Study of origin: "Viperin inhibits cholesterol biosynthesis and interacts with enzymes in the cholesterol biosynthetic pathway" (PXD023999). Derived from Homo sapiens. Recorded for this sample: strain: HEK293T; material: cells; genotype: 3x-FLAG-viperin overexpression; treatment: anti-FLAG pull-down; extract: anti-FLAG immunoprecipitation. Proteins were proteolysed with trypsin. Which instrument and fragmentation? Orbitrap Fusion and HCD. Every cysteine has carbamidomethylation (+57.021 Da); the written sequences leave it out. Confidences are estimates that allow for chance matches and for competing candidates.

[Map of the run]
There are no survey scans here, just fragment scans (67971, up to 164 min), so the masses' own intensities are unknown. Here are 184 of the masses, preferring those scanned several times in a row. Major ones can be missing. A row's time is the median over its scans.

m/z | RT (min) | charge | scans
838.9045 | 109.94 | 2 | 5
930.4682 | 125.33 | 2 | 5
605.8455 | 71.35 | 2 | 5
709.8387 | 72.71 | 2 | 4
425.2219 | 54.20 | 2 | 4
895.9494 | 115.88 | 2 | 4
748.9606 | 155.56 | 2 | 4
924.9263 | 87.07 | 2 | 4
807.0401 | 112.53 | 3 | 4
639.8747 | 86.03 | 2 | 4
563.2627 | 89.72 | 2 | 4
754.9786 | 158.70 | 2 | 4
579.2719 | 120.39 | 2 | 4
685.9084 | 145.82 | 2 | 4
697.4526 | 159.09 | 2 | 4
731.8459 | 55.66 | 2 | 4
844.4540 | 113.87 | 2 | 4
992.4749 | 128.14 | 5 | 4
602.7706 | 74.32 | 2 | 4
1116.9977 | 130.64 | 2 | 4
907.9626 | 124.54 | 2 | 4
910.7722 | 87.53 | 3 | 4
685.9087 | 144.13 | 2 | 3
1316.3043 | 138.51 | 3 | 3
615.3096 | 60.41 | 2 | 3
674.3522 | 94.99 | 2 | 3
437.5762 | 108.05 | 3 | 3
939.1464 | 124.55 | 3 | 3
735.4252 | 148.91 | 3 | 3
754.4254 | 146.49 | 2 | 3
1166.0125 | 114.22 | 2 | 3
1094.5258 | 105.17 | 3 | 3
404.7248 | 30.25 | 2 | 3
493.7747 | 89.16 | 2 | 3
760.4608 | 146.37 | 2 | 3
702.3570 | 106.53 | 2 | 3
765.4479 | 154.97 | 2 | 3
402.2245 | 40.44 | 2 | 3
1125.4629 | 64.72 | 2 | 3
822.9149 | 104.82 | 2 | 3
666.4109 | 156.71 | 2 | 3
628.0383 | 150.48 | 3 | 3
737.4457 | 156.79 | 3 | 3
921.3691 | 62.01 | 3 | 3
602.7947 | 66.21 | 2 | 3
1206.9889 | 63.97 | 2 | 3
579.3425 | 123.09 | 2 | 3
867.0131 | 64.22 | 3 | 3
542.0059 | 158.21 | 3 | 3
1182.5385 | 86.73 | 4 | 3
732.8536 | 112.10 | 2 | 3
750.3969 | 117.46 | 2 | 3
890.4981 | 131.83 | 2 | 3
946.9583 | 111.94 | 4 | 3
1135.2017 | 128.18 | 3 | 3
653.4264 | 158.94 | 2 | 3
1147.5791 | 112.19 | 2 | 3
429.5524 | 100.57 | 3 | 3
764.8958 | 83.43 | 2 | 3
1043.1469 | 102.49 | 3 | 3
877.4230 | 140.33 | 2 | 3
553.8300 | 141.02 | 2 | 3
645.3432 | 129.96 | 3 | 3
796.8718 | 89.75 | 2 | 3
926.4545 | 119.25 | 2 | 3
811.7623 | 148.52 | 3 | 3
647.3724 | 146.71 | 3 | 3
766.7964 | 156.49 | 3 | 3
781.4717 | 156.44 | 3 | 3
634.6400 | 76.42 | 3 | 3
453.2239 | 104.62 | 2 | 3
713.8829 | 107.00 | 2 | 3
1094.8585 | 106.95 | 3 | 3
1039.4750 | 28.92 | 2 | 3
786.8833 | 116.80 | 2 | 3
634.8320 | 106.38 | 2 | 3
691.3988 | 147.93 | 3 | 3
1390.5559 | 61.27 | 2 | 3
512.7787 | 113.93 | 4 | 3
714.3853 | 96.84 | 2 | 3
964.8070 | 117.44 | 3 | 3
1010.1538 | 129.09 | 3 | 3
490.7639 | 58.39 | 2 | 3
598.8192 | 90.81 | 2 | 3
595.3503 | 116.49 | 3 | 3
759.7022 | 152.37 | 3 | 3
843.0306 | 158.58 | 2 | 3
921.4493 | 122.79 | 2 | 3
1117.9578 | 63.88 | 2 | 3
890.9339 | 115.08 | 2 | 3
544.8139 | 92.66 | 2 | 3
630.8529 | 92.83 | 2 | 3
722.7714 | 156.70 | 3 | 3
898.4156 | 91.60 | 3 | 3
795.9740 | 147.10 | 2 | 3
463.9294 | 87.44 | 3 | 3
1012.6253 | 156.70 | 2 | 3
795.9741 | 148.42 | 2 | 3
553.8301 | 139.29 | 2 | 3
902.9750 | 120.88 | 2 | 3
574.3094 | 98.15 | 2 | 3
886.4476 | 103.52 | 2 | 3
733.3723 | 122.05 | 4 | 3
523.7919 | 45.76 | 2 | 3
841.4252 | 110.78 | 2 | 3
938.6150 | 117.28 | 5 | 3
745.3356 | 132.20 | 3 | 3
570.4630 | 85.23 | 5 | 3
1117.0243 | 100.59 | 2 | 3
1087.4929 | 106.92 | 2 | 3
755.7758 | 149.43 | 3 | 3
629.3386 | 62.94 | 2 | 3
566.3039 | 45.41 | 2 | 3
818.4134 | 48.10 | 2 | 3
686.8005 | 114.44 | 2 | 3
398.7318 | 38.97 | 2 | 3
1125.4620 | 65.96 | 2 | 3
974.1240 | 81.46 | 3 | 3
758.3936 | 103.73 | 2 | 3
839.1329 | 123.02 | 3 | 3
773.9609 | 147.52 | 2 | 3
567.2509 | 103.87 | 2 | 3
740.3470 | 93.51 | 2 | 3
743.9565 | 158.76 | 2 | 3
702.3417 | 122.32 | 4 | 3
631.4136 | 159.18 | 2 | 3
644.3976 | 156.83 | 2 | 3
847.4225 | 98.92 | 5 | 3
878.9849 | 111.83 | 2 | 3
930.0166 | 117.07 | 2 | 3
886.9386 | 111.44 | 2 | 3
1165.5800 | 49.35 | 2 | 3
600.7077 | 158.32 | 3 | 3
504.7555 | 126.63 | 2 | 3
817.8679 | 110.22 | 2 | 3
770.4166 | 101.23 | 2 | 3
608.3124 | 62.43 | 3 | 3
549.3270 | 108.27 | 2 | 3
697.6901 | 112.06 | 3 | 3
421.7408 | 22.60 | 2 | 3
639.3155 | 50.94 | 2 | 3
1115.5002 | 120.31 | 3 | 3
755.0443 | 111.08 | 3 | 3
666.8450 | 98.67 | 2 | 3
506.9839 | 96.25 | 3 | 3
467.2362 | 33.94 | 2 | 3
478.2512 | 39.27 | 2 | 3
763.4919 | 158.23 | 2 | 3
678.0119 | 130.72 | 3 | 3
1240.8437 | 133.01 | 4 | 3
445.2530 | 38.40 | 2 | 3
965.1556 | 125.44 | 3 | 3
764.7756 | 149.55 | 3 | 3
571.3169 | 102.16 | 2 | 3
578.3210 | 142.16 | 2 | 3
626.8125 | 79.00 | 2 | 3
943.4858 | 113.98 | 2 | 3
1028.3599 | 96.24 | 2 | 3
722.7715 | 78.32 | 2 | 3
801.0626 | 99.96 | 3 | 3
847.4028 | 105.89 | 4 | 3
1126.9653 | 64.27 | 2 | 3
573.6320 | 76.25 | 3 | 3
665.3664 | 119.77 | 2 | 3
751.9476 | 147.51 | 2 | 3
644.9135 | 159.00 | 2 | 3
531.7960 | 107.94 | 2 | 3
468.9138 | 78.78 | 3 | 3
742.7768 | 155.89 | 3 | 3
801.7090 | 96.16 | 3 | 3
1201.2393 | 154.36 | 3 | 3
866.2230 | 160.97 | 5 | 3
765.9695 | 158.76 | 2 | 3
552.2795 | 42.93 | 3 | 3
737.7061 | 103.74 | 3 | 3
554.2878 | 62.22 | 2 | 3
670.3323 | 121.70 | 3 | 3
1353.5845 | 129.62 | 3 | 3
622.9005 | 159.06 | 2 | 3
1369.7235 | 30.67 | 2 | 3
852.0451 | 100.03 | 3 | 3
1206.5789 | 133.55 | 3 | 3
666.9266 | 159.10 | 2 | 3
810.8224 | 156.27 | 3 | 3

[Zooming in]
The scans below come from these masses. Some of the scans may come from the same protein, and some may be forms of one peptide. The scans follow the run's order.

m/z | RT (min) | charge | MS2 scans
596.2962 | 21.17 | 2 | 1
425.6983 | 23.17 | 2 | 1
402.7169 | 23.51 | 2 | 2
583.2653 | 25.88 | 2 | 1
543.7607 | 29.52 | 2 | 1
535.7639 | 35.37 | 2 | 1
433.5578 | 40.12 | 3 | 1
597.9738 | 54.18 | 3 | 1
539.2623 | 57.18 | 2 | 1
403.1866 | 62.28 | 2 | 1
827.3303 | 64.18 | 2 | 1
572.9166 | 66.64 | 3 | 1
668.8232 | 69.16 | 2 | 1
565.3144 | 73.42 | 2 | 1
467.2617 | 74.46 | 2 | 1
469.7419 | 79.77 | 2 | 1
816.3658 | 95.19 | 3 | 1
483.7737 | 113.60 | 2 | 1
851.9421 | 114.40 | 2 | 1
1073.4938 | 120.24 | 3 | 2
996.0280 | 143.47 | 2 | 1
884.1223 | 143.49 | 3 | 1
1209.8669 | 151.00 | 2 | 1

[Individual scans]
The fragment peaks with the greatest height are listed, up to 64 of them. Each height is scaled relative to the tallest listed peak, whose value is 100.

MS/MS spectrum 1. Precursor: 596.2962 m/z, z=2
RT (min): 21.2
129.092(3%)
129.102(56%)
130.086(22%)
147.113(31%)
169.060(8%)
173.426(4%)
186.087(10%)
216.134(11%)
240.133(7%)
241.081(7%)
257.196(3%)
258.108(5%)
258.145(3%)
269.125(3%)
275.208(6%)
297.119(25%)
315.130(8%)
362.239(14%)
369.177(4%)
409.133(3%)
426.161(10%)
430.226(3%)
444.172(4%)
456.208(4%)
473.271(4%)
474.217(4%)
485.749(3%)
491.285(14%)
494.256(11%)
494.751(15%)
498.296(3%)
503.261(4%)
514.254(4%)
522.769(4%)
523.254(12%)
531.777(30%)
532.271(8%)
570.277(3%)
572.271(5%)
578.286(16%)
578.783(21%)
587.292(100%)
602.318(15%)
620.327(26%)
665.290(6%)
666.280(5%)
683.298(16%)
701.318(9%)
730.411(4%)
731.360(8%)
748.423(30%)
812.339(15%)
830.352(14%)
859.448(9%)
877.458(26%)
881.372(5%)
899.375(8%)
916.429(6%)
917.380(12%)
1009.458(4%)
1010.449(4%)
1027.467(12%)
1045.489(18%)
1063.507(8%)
Top candidate: EGQEKEESKK
Match probability: 0.99
Alternative assignments: none in contention
From: 26S proteasome non-ATPase regulatory subunit 7 (PSMD7, P51665)
Ions assigned: y1-H2O (129.10) | y1-NH3 (130.09) | y1 (147.11) | b2-H2O (169.06) | internal GQ (186.09) | internal SK (216.13) | internal EK-H2O (240.13) | y2-H2O (257.20) | internal QE (258.11) | internal EK (258.15) | y2 (275.21) | b3-H2O (297.12) | b3 (315.13) | y3 (362.24) | b4-H2O (426.16) | y7-H2O++ (430.23) | b4 (444.17) | y4-H2O (473.27) | internal KEES (474.22) | y4 (491.29) | y8-H2O++ (494.26) | y8-NH3++ (494.75) | y8++ (503.26) | y9-H2O++ (522.77) | b9++ (523.25) | y9++ (531.78) | b5 (572.27) | precursor-H2O++ (587.29) | y5-H2O (602.32) | y5 (620.33) | b6-H2O (683.30) | b6 (701.32) | y6-H2O (730.41) | y6 (748.42) | b7-H2O (812.34) | b7 (830.35) | y7-H2O (859.45) | y7 (877.46) | b8-H2O (899.38) | b8 (917.38) | b9-H2O (1027.47) | b9 (1045.49)

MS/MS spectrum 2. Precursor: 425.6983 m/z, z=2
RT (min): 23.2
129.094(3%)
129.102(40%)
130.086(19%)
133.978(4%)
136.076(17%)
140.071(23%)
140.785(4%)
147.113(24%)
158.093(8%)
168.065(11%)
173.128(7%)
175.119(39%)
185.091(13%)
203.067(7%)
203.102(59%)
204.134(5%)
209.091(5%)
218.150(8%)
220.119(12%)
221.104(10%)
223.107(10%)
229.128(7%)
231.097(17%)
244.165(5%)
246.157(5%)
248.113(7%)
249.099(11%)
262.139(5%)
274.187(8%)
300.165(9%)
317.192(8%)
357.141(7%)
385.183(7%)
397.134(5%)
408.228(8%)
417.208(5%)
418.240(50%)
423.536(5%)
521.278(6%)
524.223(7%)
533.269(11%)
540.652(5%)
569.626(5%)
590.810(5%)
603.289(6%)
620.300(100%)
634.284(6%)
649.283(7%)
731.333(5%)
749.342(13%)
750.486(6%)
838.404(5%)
Top candidate: TESDTAAR
Match probability: 0.99
Alternative assignments: none in contention
From: Rho-associated protein kinase 2 (ROCK2, O75116)
Ions assigned: y1-NH3 (158.09) | y1 (175.12) | internal SD (203.07) | a2 (203.10) | y2-NH3 (229.13) | b2 (231.10) | y2 (246.16) | y3-NH3 (300.17) | y3 (317.19) | y4 (418.24) | y5 (533.27) | y6 (620.30) | y7-H2O (731.33) | y7 (749.34)

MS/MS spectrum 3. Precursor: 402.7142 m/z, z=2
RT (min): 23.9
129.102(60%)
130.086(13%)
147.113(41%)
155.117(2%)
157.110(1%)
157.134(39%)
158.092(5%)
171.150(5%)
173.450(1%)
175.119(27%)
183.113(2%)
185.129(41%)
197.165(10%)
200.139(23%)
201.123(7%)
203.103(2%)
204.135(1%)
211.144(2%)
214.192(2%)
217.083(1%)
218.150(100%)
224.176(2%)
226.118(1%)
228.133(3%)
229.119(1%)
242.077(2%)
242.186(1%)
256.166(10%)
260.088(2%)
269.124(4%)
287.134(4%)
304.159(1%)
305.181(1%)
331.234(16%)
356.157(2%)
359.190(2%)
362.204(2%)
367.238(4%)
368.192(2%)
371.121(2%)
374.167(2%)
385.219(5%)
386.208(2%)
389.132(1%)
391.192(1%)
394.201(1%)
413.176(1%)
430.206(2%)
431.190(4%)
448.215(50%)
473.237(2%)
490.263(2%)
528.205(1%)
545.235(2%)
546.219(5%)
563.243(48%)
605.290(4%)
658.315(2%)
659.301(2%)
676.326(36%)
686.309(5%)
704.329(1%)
Top candidate: KADSQQK
Match probability: 0.90
Alternative assignments: none in contention
From: Cytoplasmic dynein 2 heavy chain 1 (DYNC2H1, Q8NCM8)
Ions assigned: y1-H2O (129.10) | y1-NH3 (130.09) | y1 (147.11) | b2-NH3 (183.11) | b2 (200.14) | y3-H2O (385.22) | y3-NH3 (386.21) | precursor-NH3++ (394.20) | y4-NH3 (473.24) | y4 (490.26) | y5 (605.29) | b6 (658.32) | y6-NH3 (659.30) | y6 (676.33)

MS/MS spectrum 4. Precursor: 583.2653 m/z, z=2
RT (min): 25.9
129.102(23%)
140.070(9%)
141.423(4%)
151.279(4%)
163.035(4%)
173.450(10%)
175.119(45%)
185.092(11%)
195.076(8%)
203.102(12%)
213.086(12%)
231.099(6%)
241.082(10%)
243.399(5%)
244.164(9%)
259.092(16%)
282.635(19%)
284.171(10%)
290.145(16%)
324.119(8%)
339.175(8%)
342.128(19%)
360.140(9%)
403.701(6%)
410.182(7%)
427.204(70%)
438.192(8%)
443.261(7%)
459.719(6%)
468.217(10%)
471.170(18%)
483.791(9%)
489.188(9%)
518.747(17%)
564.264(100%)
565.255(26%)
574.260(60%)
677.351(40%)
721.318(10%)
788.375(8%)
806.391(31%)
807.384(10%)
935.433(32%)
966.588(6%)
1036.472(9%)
Top candidate: ETEELHHDR
Match probability: 0.99
Alternative assignments: none in contention
From: Endothelial differentiation-related factor 1 (EDF1, O60869)
Ions assigned: y1 (175.12) | a2 (203.10) | b2-H2O (213.09) | b2 (231.10) | internal EE-H2O (241.08) | internal EE (259.09) | y4++ (282.64) | y2 (290.15) | y5++ (339.18) | b3-H2O (342.13) | b3 (360.14) | y6++ (403.70) | y3-NH3 (410.18) | y3 (427.20) | y7++ (468.22) | b4-H2O (471.17) | b4 (489.19) | y8++ (518.75) | y4 (564.26) | precursor-H2O++ (574.26) | y5 (677.35) | b6-H2O (721.32) | y6-H2O (788.38) | y6 (806.39) | y7 (935.43) | y8 (1036.47)

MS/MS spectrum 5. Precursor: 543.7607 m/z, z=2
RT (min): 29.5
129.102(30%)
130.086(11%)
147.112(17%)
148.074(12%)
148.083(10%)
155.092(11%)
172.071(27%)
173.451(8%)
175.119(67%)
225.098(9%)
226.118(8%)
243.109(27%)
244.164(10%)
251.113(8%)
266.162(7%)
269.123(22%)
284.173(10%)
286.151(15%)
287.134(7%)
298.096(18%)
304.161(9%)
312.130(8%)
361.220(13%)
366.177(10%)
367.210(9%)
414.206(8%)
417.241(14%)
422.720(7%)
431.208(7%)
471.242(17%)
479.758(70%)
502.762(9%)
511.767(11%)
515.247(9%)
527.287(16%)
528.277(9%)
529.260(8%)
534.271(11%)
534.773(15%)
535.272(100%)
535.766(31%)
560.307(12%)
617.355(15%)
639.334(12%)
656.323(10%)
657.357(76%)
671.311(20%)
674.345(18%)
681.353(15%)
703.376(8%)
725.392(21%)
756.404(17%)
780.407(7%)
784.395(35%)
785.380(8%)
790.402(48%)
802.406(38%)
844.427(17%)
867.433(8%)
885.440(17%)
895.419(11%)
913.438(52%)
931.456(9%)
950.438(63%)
Top candidate: GNAYHLM[Oxidation]HK
Match probability: 0.90
Alternative assignments: none in contention
From: Deubiquitinase DESI2 (DESI2, Q9BSY9)
Ions assigned: y1-H2O (129.10) | y1-NH3 (130.09) | y1 (147.11) | b2 (172.07) | b3-H2O (225.10) | b3 (243.11) | y2-H2O (266.16) | y2 (284.17) | y3-CH4SO (367.21) | y3 (431.21) | precursor-CH4SO++ (511.77) | y8++ (515.25) | y5-CH4SO (617.36) | b6 (656.32) | y5 (681.35) | y6 (844.43)
Another precursor seems to contribute: ERQEQLER, 2+, precursor 544.28. Ions: y1 (175.12) | b2 (286.15) | y2 (304.16) | b5 (671.31) | y5 (674.35) | b6 (784.40) | y6 (802.41) | b7 (913.44)

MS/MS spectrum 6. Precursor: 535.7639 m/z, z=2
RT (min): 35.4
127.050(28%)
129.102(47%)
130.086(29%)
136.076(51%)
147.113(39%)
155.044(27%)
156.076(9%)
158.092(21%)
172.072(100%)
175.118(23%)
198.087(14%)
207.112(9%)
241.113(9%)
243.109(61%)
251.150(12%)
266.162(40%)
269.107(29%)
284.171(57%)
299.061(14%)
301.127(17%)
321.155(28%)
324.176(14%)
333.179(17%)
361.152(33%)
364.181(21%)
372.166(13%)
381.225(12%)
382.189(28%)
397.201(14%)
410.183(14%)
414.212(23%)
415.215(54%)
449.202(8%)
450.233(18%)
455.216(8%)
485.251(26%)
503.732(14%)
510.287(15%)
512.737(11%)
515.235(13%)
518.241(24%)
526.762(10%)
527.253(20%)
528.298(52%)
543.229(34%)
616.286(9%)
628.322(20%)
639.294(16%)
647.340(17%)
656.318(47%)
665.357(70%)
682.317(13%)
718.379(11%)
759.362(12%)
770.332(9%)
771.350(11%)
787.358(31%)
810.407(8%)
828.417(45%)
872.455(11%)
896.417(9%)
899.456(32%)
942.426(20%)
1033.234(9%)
Compared with scan 5, the neutral mass is about 15.99 Da lighter. The peaks in common include scan 5's b2, b3, b6, y1 and y2. Shifted by that mass: that scan's y3 to 415.22, y5 to 665.36, y6 to 828.42.
Top candidate: GNAYHLMHK
Match probability: 0.99
Alternative assignments: none in contention
From: Deubiquitinase DESI2 (DESI2, Q9BSY9)
Ions assigned: y1-H2O (129.10) | y1-NH3 (130.09) | imm Y (136.08) | y1 (147.11) | b2-NH3 (155.04) | b2 (172.07) | internal MH-CO (241.11) | b3 (243.11) | internal HL (251.15) | y2-H2O (266.16) | internal MH (269.11) | y2 (284.17) | internal YH (301.13) | y5++ (333.18) | internal AYH (372.17) | internal HLM (382.19) | y3-H2O (397.20) | internal YHL (414.21) | y3 (415.22) | y7++ (450.23) | internal AYHL (485.25) | y4-H2O (510.29) | a5 (515.24) | precursor-H2O++ (526.76) | precursor-NH3++ (527.25) | y4 (528.30) | b5 (543.23) | a6 (628.32) | b6-NH3 (639.29) | b6 (656.32) | y5 (665.36) | a7 (759.36) | b7-NH3 (770.33) | b7 (787.36) | y6 (828.42) | y7 (899.46)

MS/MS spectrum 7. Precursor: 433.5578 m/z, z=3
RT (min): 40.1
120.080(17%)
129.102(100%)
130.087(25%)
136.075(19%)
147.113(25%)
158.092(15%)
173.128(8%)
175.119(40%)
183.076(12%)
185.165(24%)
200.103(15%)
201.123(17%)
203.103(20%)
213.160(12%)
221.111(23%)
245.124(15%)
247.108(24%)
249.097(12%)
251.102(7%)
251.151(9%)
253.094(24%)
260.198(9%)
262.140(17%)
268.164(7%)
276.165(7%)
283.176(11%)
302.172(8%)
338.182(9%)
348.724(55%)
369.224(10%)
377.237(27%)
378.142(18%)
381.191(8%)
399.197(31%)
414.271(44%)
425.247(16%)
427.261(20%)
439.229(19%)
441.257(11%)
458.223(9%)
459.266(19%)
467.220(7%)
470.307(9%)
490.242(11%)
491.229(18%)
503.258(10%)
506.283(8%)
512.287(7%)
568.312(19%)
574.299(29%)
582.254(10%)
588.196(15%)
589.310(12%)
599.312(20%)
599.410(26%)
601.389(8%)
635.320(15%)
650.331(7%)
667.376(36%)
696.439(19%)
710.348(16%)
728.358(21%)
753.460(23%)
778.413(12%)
Top candidate: VKDDIESLHDK
Match probability: 0.99
Alternative assignments: none in contention
From: Cytoplasmic dynein 1 heavy chain 1 (DYNC1H1, Q14204)
Ions assigned: y1-H2O (129.10) | y1-NH3 (130.09) | y1 (147.11) | y3++ (200.10) | y2 (262.14) | y3-H2O (381.19) | y3 (399.20) | b4 (458.22) | y4 (512.29) | y5 (599.31) | y6-H2O (710.35) | y6 (728.36)

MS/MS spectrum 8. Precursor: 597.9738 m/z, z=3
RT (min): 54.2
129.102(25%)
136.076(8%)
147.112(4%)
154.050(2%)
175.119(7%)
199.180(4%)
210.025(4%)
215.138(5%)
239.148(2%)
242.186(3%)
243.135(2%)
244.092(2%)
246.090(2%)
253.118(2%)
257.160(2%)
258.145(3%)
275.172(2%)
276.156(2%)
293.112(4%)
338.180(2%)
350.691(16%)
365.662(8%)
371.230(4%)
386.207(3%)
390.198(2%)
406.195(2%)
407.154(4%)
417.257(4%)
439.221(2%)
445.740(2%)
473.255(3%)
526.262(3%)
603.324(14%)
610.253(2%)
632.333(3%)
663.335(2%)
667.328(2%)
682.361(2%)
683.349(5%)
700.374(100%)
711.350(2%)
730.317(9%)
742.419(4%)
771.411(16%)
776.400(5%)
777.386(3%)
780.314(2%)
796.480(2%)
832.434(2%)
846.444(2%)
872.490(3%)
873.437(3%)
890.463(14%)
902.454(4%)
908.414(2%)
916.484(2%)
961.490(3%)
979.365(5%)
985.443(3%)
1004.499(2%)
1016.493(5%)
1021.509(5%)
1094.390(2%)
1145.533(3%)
Top candidate: LKEIYENMAPGENKR
Match probability: 0.99
Alternative assignments: none in contention
From: 26S proteasome non-ATPase regulatory subunit 2 (PSMD2, Q13200)
Ions assigned: imm Y (136.08) | y1 (175.12) | internal EI-CO (215.14) | b2 (242.19) | internal EI (243.14) | internal EN (244.09) | internal NM (246.09) | internal KE (258.15) | internal YE (293.11) | y6++ (350.69) | b3 (371.23) | y7++ (386.21) | internal EIY (406.20) | internal YEN (407.15) | y3 (417.26) | b7++ (445.74) | internal PGENK (526.26) | y5 (603.32) | y6-H2O (682.36) | y6-NH3 (683.35) | y6 (700.37) | y12++ (711.35) | y7 (771.41) | b7-NH3 (873.44) | b7 (890.46) | y8 (902.45) | y9 (1016.49) | b8 (1021.51) | y10 (1145.53)

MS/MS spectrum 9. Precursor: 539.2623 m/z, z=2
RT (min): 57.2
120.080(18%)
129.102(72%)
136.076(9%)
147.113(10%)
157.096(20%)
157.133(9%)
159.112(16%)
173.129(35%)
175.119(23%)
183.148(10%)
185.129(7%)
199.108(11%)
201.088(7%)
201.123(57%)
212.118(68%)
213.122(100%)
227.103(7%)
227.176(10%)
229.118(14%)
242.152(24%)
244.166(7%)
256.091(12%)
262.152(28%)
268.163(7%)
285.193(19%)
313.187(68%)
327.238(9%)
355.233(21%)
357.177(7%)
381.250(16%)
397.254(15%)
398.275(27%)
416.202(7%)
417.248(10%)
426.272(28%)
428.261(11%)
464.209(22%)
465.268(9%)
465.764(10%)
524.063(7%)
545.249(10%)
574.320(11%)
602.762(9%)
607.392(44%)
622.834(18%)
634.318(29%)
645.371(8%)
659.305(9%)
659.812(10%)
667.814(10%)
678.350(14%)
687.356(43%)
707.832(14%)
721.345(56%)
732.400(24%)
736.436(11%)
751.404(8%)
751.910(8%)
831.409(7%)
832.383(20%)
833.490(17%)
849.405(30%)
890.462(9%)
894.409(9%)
Top candidate: DIQSGLSDSR
Match probability: 0.99
Alternative assignments: none in contention
From: Cytoplasmic dynein 2 heavy chain 1 (DYNC2H1, Q8NCM8)
Ions assigned: y1 (175.12) | a2 (201.12) | b2 (229.12) | y2 (262.15) | b3 (357.18) | y8-H2O++ (416.20) | y4 (464.21) | y6 (634.32) | y7 (721.35) | y8-NH3 (832.38) | y8 (849.41)
Another precursor seems to contribute: GVSPEPIHLK, 2+, precursor 538.81. Ions: y1 (147.11) | b2 (157.10) | y3 (397.25) | y5 (607.39) | y6 (736.44) | y7 (833.49)

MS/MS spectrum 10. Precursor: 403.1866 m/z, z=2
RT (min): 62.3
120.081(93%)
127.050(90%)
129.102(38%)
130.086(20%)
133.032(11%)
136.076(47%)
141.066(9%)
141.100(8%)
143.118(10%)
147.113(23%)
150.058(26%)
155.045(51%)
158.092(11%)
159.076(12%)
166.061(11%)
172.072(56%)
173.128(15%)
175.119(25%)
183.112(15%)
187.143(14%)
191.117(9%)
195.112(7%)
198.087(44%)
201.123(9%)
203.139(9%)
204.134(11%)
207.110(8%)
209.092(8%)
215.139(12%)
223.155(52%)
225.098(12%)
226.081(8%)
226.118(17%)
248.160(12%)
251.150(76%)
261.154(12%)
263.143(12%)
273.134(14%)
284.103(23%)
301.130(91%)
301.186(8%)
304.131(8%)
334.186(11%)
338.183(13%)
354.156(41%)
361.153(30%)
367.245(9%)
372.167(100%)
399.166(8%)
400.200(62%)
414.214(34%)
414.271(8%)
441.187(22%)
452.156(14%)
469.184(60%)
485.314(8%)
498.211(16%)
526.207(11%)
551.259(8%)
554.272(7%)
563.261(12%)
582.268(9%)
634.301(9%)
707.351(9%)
Against scan 6, the neutral mass is about 265.15 Da lighter. Recurring here: scan 6's b2. Moved by the same mass: that scan's y3 to 150.06 (y1 here), y4 to 263.14 (y2 here), y5 to 400.20 (y3 here), y6 to 563.26 (y4 here), y7 to 634.30 (y5 here).
Top candidate: GNAYHLM
Match probability: 0.98
Alternative assignments: none in contention
From: Deubiquitinase DESI2 (DESI2, Q9BSY9)
Ions assigned: imm Y (136.08) | y1 (150.06) | b2-NH3 (155.05) | b2 (172.07) | b3-H2O (225.10) | b3-NH3 (226.08) | y2 (263.14) | y3 (400.20) | b5-NH3 (526.21) | y4 (563.26) | y5 (634.30)

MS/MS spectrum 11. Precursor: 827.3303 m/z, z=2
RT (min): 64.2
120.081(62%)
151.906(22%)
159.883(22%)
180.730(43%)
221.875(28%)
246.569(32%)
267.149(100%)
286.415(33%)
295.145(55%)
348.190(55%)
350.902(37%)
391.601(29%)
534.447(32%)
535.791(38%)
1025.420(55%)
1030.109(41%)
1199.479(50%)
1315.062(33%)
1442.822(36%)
Top candidate: FFCSSDSTDCVSNK
Match probability: 0.90
Alternative assignments: none in contention
From: Exonuclease 1 (EXO1, Q9UQ84)
Ions assigned: imm F (120.08) | a2 (267.15) | b2 (295.15) | y3 (348.19) | y9 (1025.42) | y11 (1199.48)

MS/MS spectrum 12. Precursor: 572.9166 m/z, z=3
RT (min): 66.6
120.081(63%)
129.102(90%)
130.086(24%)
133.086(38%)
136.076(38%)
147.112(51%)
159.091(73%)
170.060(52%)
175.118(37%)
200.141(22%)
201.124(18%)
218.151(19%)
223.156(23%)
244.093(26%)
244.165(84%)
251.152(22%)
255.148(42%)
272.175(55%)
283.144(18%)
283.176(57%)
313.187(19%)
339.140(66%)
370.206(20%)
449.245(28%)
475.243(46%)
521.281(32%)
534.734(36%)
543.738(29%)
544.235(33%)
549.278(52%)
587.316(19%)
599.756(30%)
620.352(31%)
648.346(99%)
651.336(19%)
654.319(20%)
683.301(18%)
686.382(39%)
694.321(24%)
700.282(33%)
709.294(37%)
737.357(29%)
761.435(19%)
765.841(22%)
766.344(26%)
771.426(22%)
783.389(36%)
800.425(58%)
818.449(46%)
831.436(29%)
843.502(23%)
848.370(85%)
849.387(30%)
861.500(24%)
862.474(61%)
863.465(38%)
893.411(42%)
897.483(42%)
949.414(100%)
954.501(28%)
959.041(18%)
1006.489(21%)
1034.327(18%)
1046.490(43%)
Top candidate: WLSDEHTGNSDNWR
Match probability: 0.99
Alternative assignments: none in contention
From: Terminal uridylyltransferase 7 (TUT7, Q5VYS8)
Ions assigned: imm W (159.09) | y1 (175.12) | a2 (272.18) | y3 (475.24) | y9-H2O++ (534.73) | y9++ (543.74) | y9++ isotope (544.24) | y10-NH3++ (599.76) | y12-H2O++ (700.28) | y12++ (709.29) | y13++ (765.84) | y13++ isotope (766.34) | y7 (848.37) | y8 (949.41)

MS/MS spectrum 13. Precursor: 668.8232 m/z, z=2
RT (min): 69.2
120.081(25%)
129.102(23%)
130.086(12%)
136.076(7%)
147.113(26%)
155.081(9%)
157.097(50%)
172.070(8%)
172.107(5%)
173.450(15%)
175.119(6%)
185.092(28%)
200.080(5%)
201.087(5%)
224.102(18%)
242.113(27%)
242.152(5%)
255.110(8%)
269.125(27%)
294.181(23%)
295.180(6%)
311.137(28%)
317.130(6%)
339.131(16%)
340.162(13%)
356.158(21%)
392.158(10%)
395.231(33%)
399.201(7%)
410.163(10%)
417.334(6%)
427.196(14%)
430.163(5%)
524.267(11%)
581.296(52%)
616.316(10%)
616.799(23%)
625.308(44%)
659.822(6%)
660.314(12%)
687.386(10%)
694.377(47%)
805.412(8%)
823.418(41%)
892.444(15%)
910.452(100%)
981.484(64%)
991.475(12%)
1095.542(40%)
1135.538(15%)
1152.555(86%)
Top candidate: SPGNASELGETFK
Match probability: 0.99
Alternative assignments: none in contention
From: Deubiquitinase DESI2 (DESI2, Q9BSY9)
Ions assigned: imm F (120.08) | y1-H2O (129.10) | y1-NH3 (130.09) | y1 (147.11) | internal PG (155.08) | a2 (157.10) | internal GN (172.07) | b2 (185.09) | b3-H2O (224.10) | b3 (242.11) | internal PGN (269.13) | y2 (294.18) | b4-NH3 (339.13) | internal PGNA (340.16) | b4 (356.16) | y3 (395.23) | a5 (399.20) | b5-NH3 (410.16) | b5 (427.20) | y4 (524.27) | y5 (581.30) | y12-NH3++ (616.80) | y12++ (625.31) | precursor-H2O++ (659.82) | precursor-NH3++ (660.31) | y6 (694.38) | y7-H2O (805.41) | y7 (823.42) | y8-H2O (892.44) | y8 (910.45) | y9 (981.48) | y10 (1095.54) | y11-NH3 (1135.54) | y11 (1152.56)

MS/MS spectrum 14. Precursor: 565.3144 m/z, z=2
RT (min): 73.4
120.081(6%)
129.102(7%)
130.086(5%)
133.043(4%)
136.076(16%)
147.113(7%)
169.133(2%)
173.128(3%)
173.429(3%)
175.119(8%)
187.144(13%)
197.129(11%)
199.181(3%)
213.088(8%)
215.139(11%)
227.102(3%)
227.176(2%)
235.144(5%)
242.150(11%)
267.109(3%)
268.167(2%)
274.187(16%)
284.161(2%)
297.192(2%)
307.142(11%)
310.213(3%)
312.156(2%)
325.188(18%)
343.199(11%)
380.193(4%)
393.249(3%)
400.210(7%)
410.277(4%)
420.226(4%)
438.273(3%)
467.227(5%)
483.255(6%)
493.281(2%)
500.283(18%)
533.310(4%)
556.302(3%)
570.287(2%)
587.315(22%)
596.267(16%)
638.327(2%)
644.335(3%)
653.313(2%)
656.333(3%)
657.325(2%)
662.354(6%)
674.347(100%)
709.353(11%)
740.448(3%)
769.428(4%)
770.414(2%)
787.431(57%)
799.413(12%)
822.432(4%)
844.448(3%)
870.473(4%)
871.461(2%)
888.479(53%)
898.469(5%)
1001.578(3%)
Top candidate: GALTLSSPEVR
Match probability: 0.99
Alternative assignments: none in contention
From: Exosome complex exonuclease RRP44 (DIS3, Q9Y2L1)
Ions assigned: y1 (175.12) | internal LT-CO (187.14) | internal LT-H2O (197.13) | internal LT (215.14) | internal PE (227.10) | b3 (242.15) | y2 (274.19) | b4-H2O (325.19) | b4 (343.20) | b5-H2O (438.27) | y4-NH3 (483.26) | y4 (500.28) | y5-NH3 (570.29) | y5 (587.32) | y6-H2O (656.33) | y6-NH3 (657.33) | y6 (674.35) | y7-H2O (769.43) | y7 (787.43) | y8-H2O (870.47) | y8-NH3 (871.46) | y8 (888.48)

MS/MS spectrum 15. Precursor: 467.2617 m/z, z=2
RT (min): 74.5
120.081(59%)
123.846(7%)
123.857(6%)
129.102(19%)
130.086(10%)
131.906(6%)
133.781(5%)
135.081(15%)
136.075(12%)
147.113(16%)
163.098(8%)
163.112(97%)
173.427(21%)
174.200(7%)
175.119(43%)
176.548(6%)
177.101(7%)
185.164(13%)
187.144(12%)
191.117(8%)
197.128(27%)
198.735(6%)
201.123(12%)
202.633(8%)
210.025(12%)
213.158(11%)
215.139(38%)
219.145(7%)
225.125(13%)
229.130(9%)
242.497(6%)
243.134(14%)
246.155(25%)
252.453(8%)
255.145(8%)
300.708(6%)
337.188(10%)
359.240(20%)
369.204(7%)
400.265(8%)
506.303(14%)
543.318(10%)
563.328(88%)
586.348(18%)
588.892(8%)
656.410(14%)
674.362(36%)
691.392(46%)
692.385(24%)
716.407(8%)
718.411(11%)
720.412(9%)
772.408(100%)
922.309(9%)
Top candidate: ELQGFIAR
Match probability: 0.99
Alternative assignments: none in contention
From: Conserved oligomeric Golgi complex subunit 5 (COG5, Q9UP83)
Ions assigned: imm F (120.08) | y1 (175.12) | a2 (215.14) | b2-H2O (225.13) | y2-NH3 (229.13) | b2 (243.13) | y2 (246.16) | y3 (359.24) | y4 (506.30) | y5 (563.33) | y6-NH3 (674.36) | y6 (691.39)

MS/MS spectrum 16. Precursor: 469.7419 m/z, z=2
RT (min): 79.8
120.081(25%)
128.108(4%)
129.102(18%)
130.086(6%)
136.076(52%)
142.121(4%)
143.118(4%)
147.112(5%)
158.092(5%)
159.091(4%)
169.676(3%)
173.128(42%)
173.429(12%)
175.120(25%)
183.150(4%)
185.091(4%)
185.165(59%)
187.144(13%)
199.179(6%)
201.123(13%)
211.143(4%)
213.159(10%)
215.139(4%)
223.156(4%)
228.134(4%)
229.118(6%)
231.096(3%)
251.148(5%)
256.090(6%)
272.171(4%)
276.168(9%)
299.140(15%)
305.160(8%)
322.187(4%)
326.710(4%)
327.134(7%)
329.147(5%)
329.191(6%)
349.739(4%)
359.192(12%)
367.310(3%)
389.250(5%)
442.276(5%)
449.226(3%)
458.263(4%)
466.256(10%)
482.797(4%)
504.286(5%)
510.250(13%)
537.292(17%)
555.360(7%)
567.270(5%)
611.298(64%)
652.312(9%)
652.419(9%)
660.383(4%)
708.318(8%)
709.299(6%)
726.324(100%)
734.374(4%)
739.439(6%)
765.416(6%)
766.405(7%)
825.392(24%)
Top candidate: LVDTGMFR
Match probability: 0.99
Alternative assignments: none in contention
From: Retinol dehydrogenase 10 (RDH10, Q8IZV5)
Ions assigned: imm F (120.08) | y1-NH3 (158.09) | y1 (175.12) | a2 (185.17) | b2 (213.16) | y2-NH3 (305.16) | y2 (322.19) | y4 (510.25) | y5 (611.30) | y6-H2O (708.32) | y6-NH3 (709.30) | y6 (726.32) | y7 (825.39)

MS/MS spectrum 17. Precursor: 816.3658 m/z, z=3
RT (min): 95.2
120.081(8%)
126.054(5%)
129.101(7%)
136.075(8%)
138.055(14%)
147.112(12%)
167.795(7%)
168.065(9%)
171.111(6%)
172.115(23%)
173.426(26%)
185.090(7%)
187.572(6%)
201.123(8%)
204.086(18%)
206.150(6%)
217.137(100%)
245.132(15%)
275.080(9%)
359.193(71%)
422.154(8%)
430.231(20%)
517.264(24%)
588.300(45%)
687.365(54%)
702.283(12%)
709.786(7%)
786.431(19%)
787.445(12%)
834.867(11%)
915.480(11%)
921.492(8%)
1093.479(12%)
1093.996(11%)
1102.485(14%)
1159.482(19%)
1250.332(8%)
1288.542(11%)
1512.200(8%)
Top candidate: MICNFLHENEDEEVVASAPDK
Match probability: 0.99
Alternative assignments: none in contention
From: General transcription factor 3C polypeptide 6 (GTF3C6, Q969F1)
Ions assigned: imm F (120.08) | y1-H2O (129.10) | y1 (147.11) | internal VA (171.11) | a2 (217.14) | b2 (245.13) | internal CN (275.08) | y3 (359.19) | y4 (430.23) | y5 (517.26) | y6 (588.30) | y7 (687.37) | b11++ (702.28) | y8 (786.43) | y15++ (834.87) | y9 (915.48) | b19++ (1093.48) | b9 (1159.48) | b10 (1288.54)

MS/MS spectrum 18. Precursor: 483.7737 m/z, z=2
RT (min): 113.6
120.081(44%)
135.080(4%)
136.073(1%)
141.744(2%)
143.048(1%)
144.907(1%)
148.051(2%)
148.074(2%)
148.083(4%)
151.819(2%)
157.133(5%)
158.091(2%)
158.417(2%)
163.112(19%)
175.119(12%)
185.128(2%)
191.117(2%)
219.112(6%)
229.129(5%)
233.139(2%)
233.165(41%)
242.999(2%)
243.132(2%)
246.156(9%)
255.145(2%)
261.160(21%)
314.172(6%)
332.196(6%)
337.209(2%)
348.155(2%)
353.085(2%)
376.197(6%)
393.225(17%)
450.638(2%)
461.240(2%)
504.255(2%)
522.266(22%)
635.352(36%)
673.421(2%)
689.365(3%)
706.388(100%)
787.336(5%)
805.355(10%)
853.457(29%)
Top candidate: LFALEFAR
Match probability: 0.99
Alternative assignments: none in contention
From: Retinol dehydrogenase 10 (RDH10, Q8IZV5)
Ions assigned: imm F (120.08) | internal AL-CO (157.13) | y1-NH3 (158.09) | y1 (175.12) | internal AL (185.13) | internal FA-CO (191.12) | internal FA (219.11) | y2-NH3 (229.13) | a2 (233.17) | internal LE (243.13) | y2 (246.16) | b2 (261.16) | internal ALE (314.17) | b3 (332.20) | internal EFA (348.16) | y3-NH3 (376.20) | y3 (393.23) | internal FALE (461.24) | y4-H2O (504.26) | y4 (522.27) | y5 (635.35) | y6-NH3 (689.37) | y6 (706.39) | y7 (853.46)

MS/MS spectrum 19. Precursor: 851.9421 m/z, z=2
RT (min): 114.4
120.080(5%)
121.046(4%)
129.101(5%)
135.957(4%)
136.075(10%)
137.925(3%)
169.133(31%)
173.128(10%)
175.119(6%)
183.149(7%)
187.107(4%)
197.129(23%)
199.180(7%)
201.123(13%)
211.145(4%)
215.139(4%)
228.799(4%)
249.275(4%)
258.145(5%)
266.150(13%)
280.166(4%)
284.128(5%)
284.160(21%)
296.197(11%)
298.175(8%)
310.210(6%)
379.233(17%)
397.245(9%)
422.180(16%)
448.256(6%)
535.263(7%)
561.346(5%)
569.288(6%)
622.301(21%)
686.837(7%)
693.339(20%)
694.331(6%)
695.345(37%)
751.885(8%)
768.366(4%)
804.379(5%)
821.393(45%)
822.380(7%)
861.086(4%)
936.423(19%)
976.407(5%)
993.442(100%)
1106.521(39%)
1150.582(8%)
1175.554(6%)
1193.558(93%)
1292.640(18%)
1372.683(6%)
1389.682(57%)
Top candidate: LSLPVSLGDQASISCR
Match probability: 0.99
Alternative assignments: none in contention
Ions assigned: internal PV-CO (169.13) | a2 (173.13) | y1 (175.12) | internal LP-CO (183.15) | internal VS (187.11) | internal PV (197.13) | b2 (201.12) | internal LP (211.15) | internal SLG (258.15) | internal PVS-H2O (266.15) | internal SLP-H2O (280.17) | internal PVS (284.16) | b3-H2O (296.20) | internal SLP (298.18) | internal LPV (310.21) | internal SLPV (397.25) | y3 (422.18) | y4 (535.26) | y5 (622.30) | y13-NH3++ (686.84) | y6 (693.34) | y13++ (695.35) | y14++ (751.89) | y7-NH3 (804.38) | y7 (821.39) | y8 (936.42) | y9-NH3 (976.41) | y9 (993.44) | y10 (1106.52) | y11-H2O (1175.55) | y11 (1193.56) | y12 (1292.64) | y13 (1389.68)

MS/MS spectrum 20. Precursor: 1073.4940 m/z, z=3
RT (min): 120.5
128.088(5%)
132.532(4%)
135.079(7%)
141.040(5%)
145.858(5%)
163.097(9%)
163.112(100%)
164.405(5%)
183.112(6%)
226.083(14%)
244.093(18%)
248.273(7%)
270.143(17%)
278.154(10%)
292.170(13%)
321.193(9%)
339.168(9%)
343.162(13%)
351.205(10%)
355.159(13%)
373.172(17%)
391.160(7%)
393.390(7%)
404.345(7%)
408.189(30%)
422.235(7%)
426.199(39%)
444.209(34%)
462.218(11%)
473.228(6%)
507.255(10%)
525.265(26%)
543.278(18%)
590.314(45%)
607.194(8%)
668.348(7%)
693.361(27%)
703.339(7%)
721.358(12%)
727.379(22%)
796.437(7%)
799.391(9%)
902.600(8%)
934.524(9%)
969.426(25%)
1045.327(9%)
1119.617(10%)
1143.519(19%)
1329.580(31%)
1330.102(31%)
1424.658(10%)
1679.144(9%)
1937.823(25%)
Top candidate: not identified

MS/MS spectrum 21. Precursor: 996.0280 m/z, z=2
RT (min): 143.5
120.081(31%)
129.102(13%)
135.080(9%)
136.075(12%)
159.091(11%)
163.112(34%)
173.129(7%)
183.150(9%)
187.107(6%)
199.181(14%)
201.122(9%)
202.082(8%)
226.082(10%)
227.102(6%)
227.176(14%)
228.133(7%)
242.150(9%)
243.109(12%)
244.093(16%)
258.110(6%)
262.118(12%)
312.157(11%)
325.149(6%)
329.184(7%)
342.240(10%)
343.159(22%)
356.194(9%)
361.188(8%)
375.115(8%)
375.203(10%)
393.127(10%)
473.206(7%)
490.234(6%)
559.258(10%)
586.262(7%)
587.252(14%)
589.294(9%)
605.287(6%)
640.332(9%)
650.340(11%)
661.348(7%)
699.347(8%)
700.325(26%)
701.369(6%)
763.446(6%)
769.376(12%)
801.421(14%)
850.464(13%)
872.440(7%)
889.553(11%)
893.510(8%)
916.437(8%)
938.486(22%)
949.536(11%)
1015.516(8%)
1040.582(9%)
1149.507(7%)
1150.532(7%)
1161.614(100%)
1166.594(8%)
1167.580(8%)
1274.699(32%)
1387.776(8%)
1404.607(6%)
Top candidate: QDVFNLLPDVSLQEFVK
Match probability: 0.99
Alternative assignments: none in contention
From: 26S proteasome non-ATPase regulatory subunit 7 (PSMD7, P51665)
Ions assigned: imm F (120.08) | y1-H2O (129.10) | internal SL-CO (173.13) | internal VS (187.11) | internal LL-CO (199.18) | internal SL (201.12) | b2-H2O (226.08) | internal LL (227.18) | internal NL (228.13) | internal LQ (242.15) | b2 (244.09) | internal QE (258.11) | internal FN (262.12) | internal PDV (312.16) | b3-H2O (325.15) | internal SLQ (329.18) | b3 (343.16) | internal VFN (361.19) | internal FNL (375.20) | b4-NH3 (473.21) | b4 (490.23) | b5-H2O (586.26) | b5-NH3 (587.25) | internal PDVSLQ (640.33) | y5 (650.34) | b6-H2O (699.35) | b6-NH3 (700.33) | y6 (763.45) | y7 (850.46) | y8 (949.54) | y10 (1161.61) | y11 (1274.70) | y12 (1387.78)

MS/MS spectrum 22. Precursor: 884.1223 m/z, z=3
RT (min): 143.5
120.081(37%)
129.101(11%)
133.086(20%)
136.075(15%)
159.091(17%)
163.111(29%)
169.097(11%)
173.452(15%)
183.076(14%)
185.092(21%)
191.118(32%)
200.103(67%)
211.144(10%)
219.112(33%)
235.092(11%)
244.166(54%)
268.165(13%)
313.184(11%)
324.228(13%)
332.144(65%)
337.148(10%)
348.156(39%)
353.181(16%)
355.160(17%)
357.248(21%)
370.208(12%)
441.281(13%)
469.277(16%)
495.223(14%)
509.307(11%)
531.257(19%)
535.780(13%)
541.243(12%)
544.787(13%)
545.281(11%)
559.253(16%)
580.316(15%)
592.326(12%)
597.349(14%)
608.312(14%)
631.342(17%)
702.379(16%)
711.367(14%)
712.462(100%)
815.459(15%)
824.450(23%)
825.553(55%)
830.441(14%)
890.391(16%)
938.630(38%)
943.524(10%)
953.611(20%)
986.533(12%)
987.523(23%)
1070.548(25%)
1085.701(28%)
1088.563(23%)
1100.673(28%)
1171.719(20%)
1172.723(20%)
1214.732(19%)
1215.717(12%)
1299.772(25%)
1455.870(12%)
Top candidate: NAAEAMLLQLGYKASTNLQDQLEK picked at isotope +1
Match probability: 0.35
Alternative assignments: none in contention
From: Double-stranded RNA-binding protein Staufen homolog 2 (STAU2, Q9NUL3), if the peptide is right
Ions assigned: y1-H2O (129.10) | imm Y (136.08) | y9-H2O++ (535.78) | y9++ (544.79) | b13++ (702.38) | y8 (987.52) | y9-H2O (1070.55) | y9 (1088.56)

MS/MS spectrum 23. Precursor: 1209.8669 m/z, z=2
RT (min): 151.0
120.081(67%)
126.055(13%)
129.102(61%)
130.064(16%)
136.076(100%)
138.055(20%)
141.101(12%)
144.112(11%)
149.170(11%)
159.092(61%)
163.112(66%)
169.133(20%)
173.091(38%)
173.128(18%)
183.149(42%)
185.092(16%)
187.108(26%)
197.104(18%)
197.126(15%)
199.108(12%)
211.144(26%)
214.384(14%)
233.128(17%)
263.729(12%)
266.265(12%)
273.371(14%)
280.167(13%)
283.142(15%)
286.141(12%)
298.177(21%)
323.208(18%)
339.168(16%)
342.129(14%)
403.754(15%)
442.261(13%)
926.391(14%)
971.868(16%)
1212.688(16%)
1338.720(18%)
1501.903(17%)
Top candidate: unidentified

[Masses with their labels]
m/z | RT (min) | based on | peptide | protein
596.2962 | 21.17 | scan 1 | EGQEKEESKK | PSMD7
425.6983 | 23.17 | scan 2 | TESDTAAR | ROCK2
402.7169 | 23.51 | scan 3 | KADSQQK | DYNC2H1
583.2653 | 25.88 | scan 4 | ETEELHHDR | EDF1
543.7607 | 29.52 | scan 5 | GNAYHLM[Oxidation]HK | DESI2
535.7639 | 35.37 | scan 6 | GNAYHLMHK | DESI2
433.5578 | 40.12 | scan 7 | VKDDIESLHDK | DYNC1H1
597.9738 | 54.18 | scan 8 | LKEIYENMAPGENKR | PSMD2
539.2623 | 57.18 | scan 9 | DIQSGLSDSR | DYNC2H1
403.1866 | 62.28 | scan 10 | GNAYHLM | DESI2
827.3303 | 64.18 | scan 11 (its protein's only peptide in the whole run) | FFCSSDSTDCVSNK | EXO1 (rests on one peptide)
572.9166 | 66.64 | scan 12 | WLSDEHTGNSDNWR | TUT7
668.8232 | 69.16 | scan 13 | SPGNASELGETFK | DESI2
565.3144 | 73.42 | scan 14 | GALTLSSPEVR | DIS3
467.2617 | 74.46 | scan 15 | ELQGFIAR | COG5
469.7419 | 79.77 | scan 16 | LVDTGMFR | RDH10
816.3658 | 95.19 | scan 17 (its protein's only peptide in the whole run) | MICNFLHENEDEEVVASAPDK | GTF3C6 (rests on one peptide)
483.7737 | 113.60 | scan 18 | LFALEFAR | RDH10
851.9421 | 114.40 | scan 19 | LSLPVSLGDQASISCR | -
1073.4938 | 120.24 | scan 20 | unknown | -
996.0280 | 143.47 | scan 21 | QDVFNLLPDVSLQEFVK | PSMD7
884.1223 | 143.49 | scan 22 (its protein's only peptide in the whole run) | NAAEAMLLQLGYKASTNLQDQLEK picked at isotope +1 (only a guess) | STAU2, if the peptide is right (rests on one peptide)
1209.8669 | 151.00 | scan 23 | unknown | -

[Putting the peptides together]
- Scans 1 and 21: 2 peptides of 26S proteasome non-ATPase regulatory subunit 7 (PSMD7, P51665). These scans cover residues 231-247 and 289-298 of its 324 residues.
- Scans 3 and 9: 2 peptides of Cytoplasmic dynein 2 heavy chain 1 (DYNC2H1, Q8NCM8). These scans cover residues 541-550 and 3603-3609 of its 4307 residues.
- Scans 5, 6, 10 and 13: 3 peptides of Deubiquitinase DESI2 (DESI2, Q9BSY9). These scans cover residues 56-68 and 98-106 of its 194 residues.
- Scans 16 and 18: 2 peptides of Retinol dehydrogenase 10 (RDH10, Q8IZV5). These scans cover residues 51-58 and 245-252 of its 341 residues.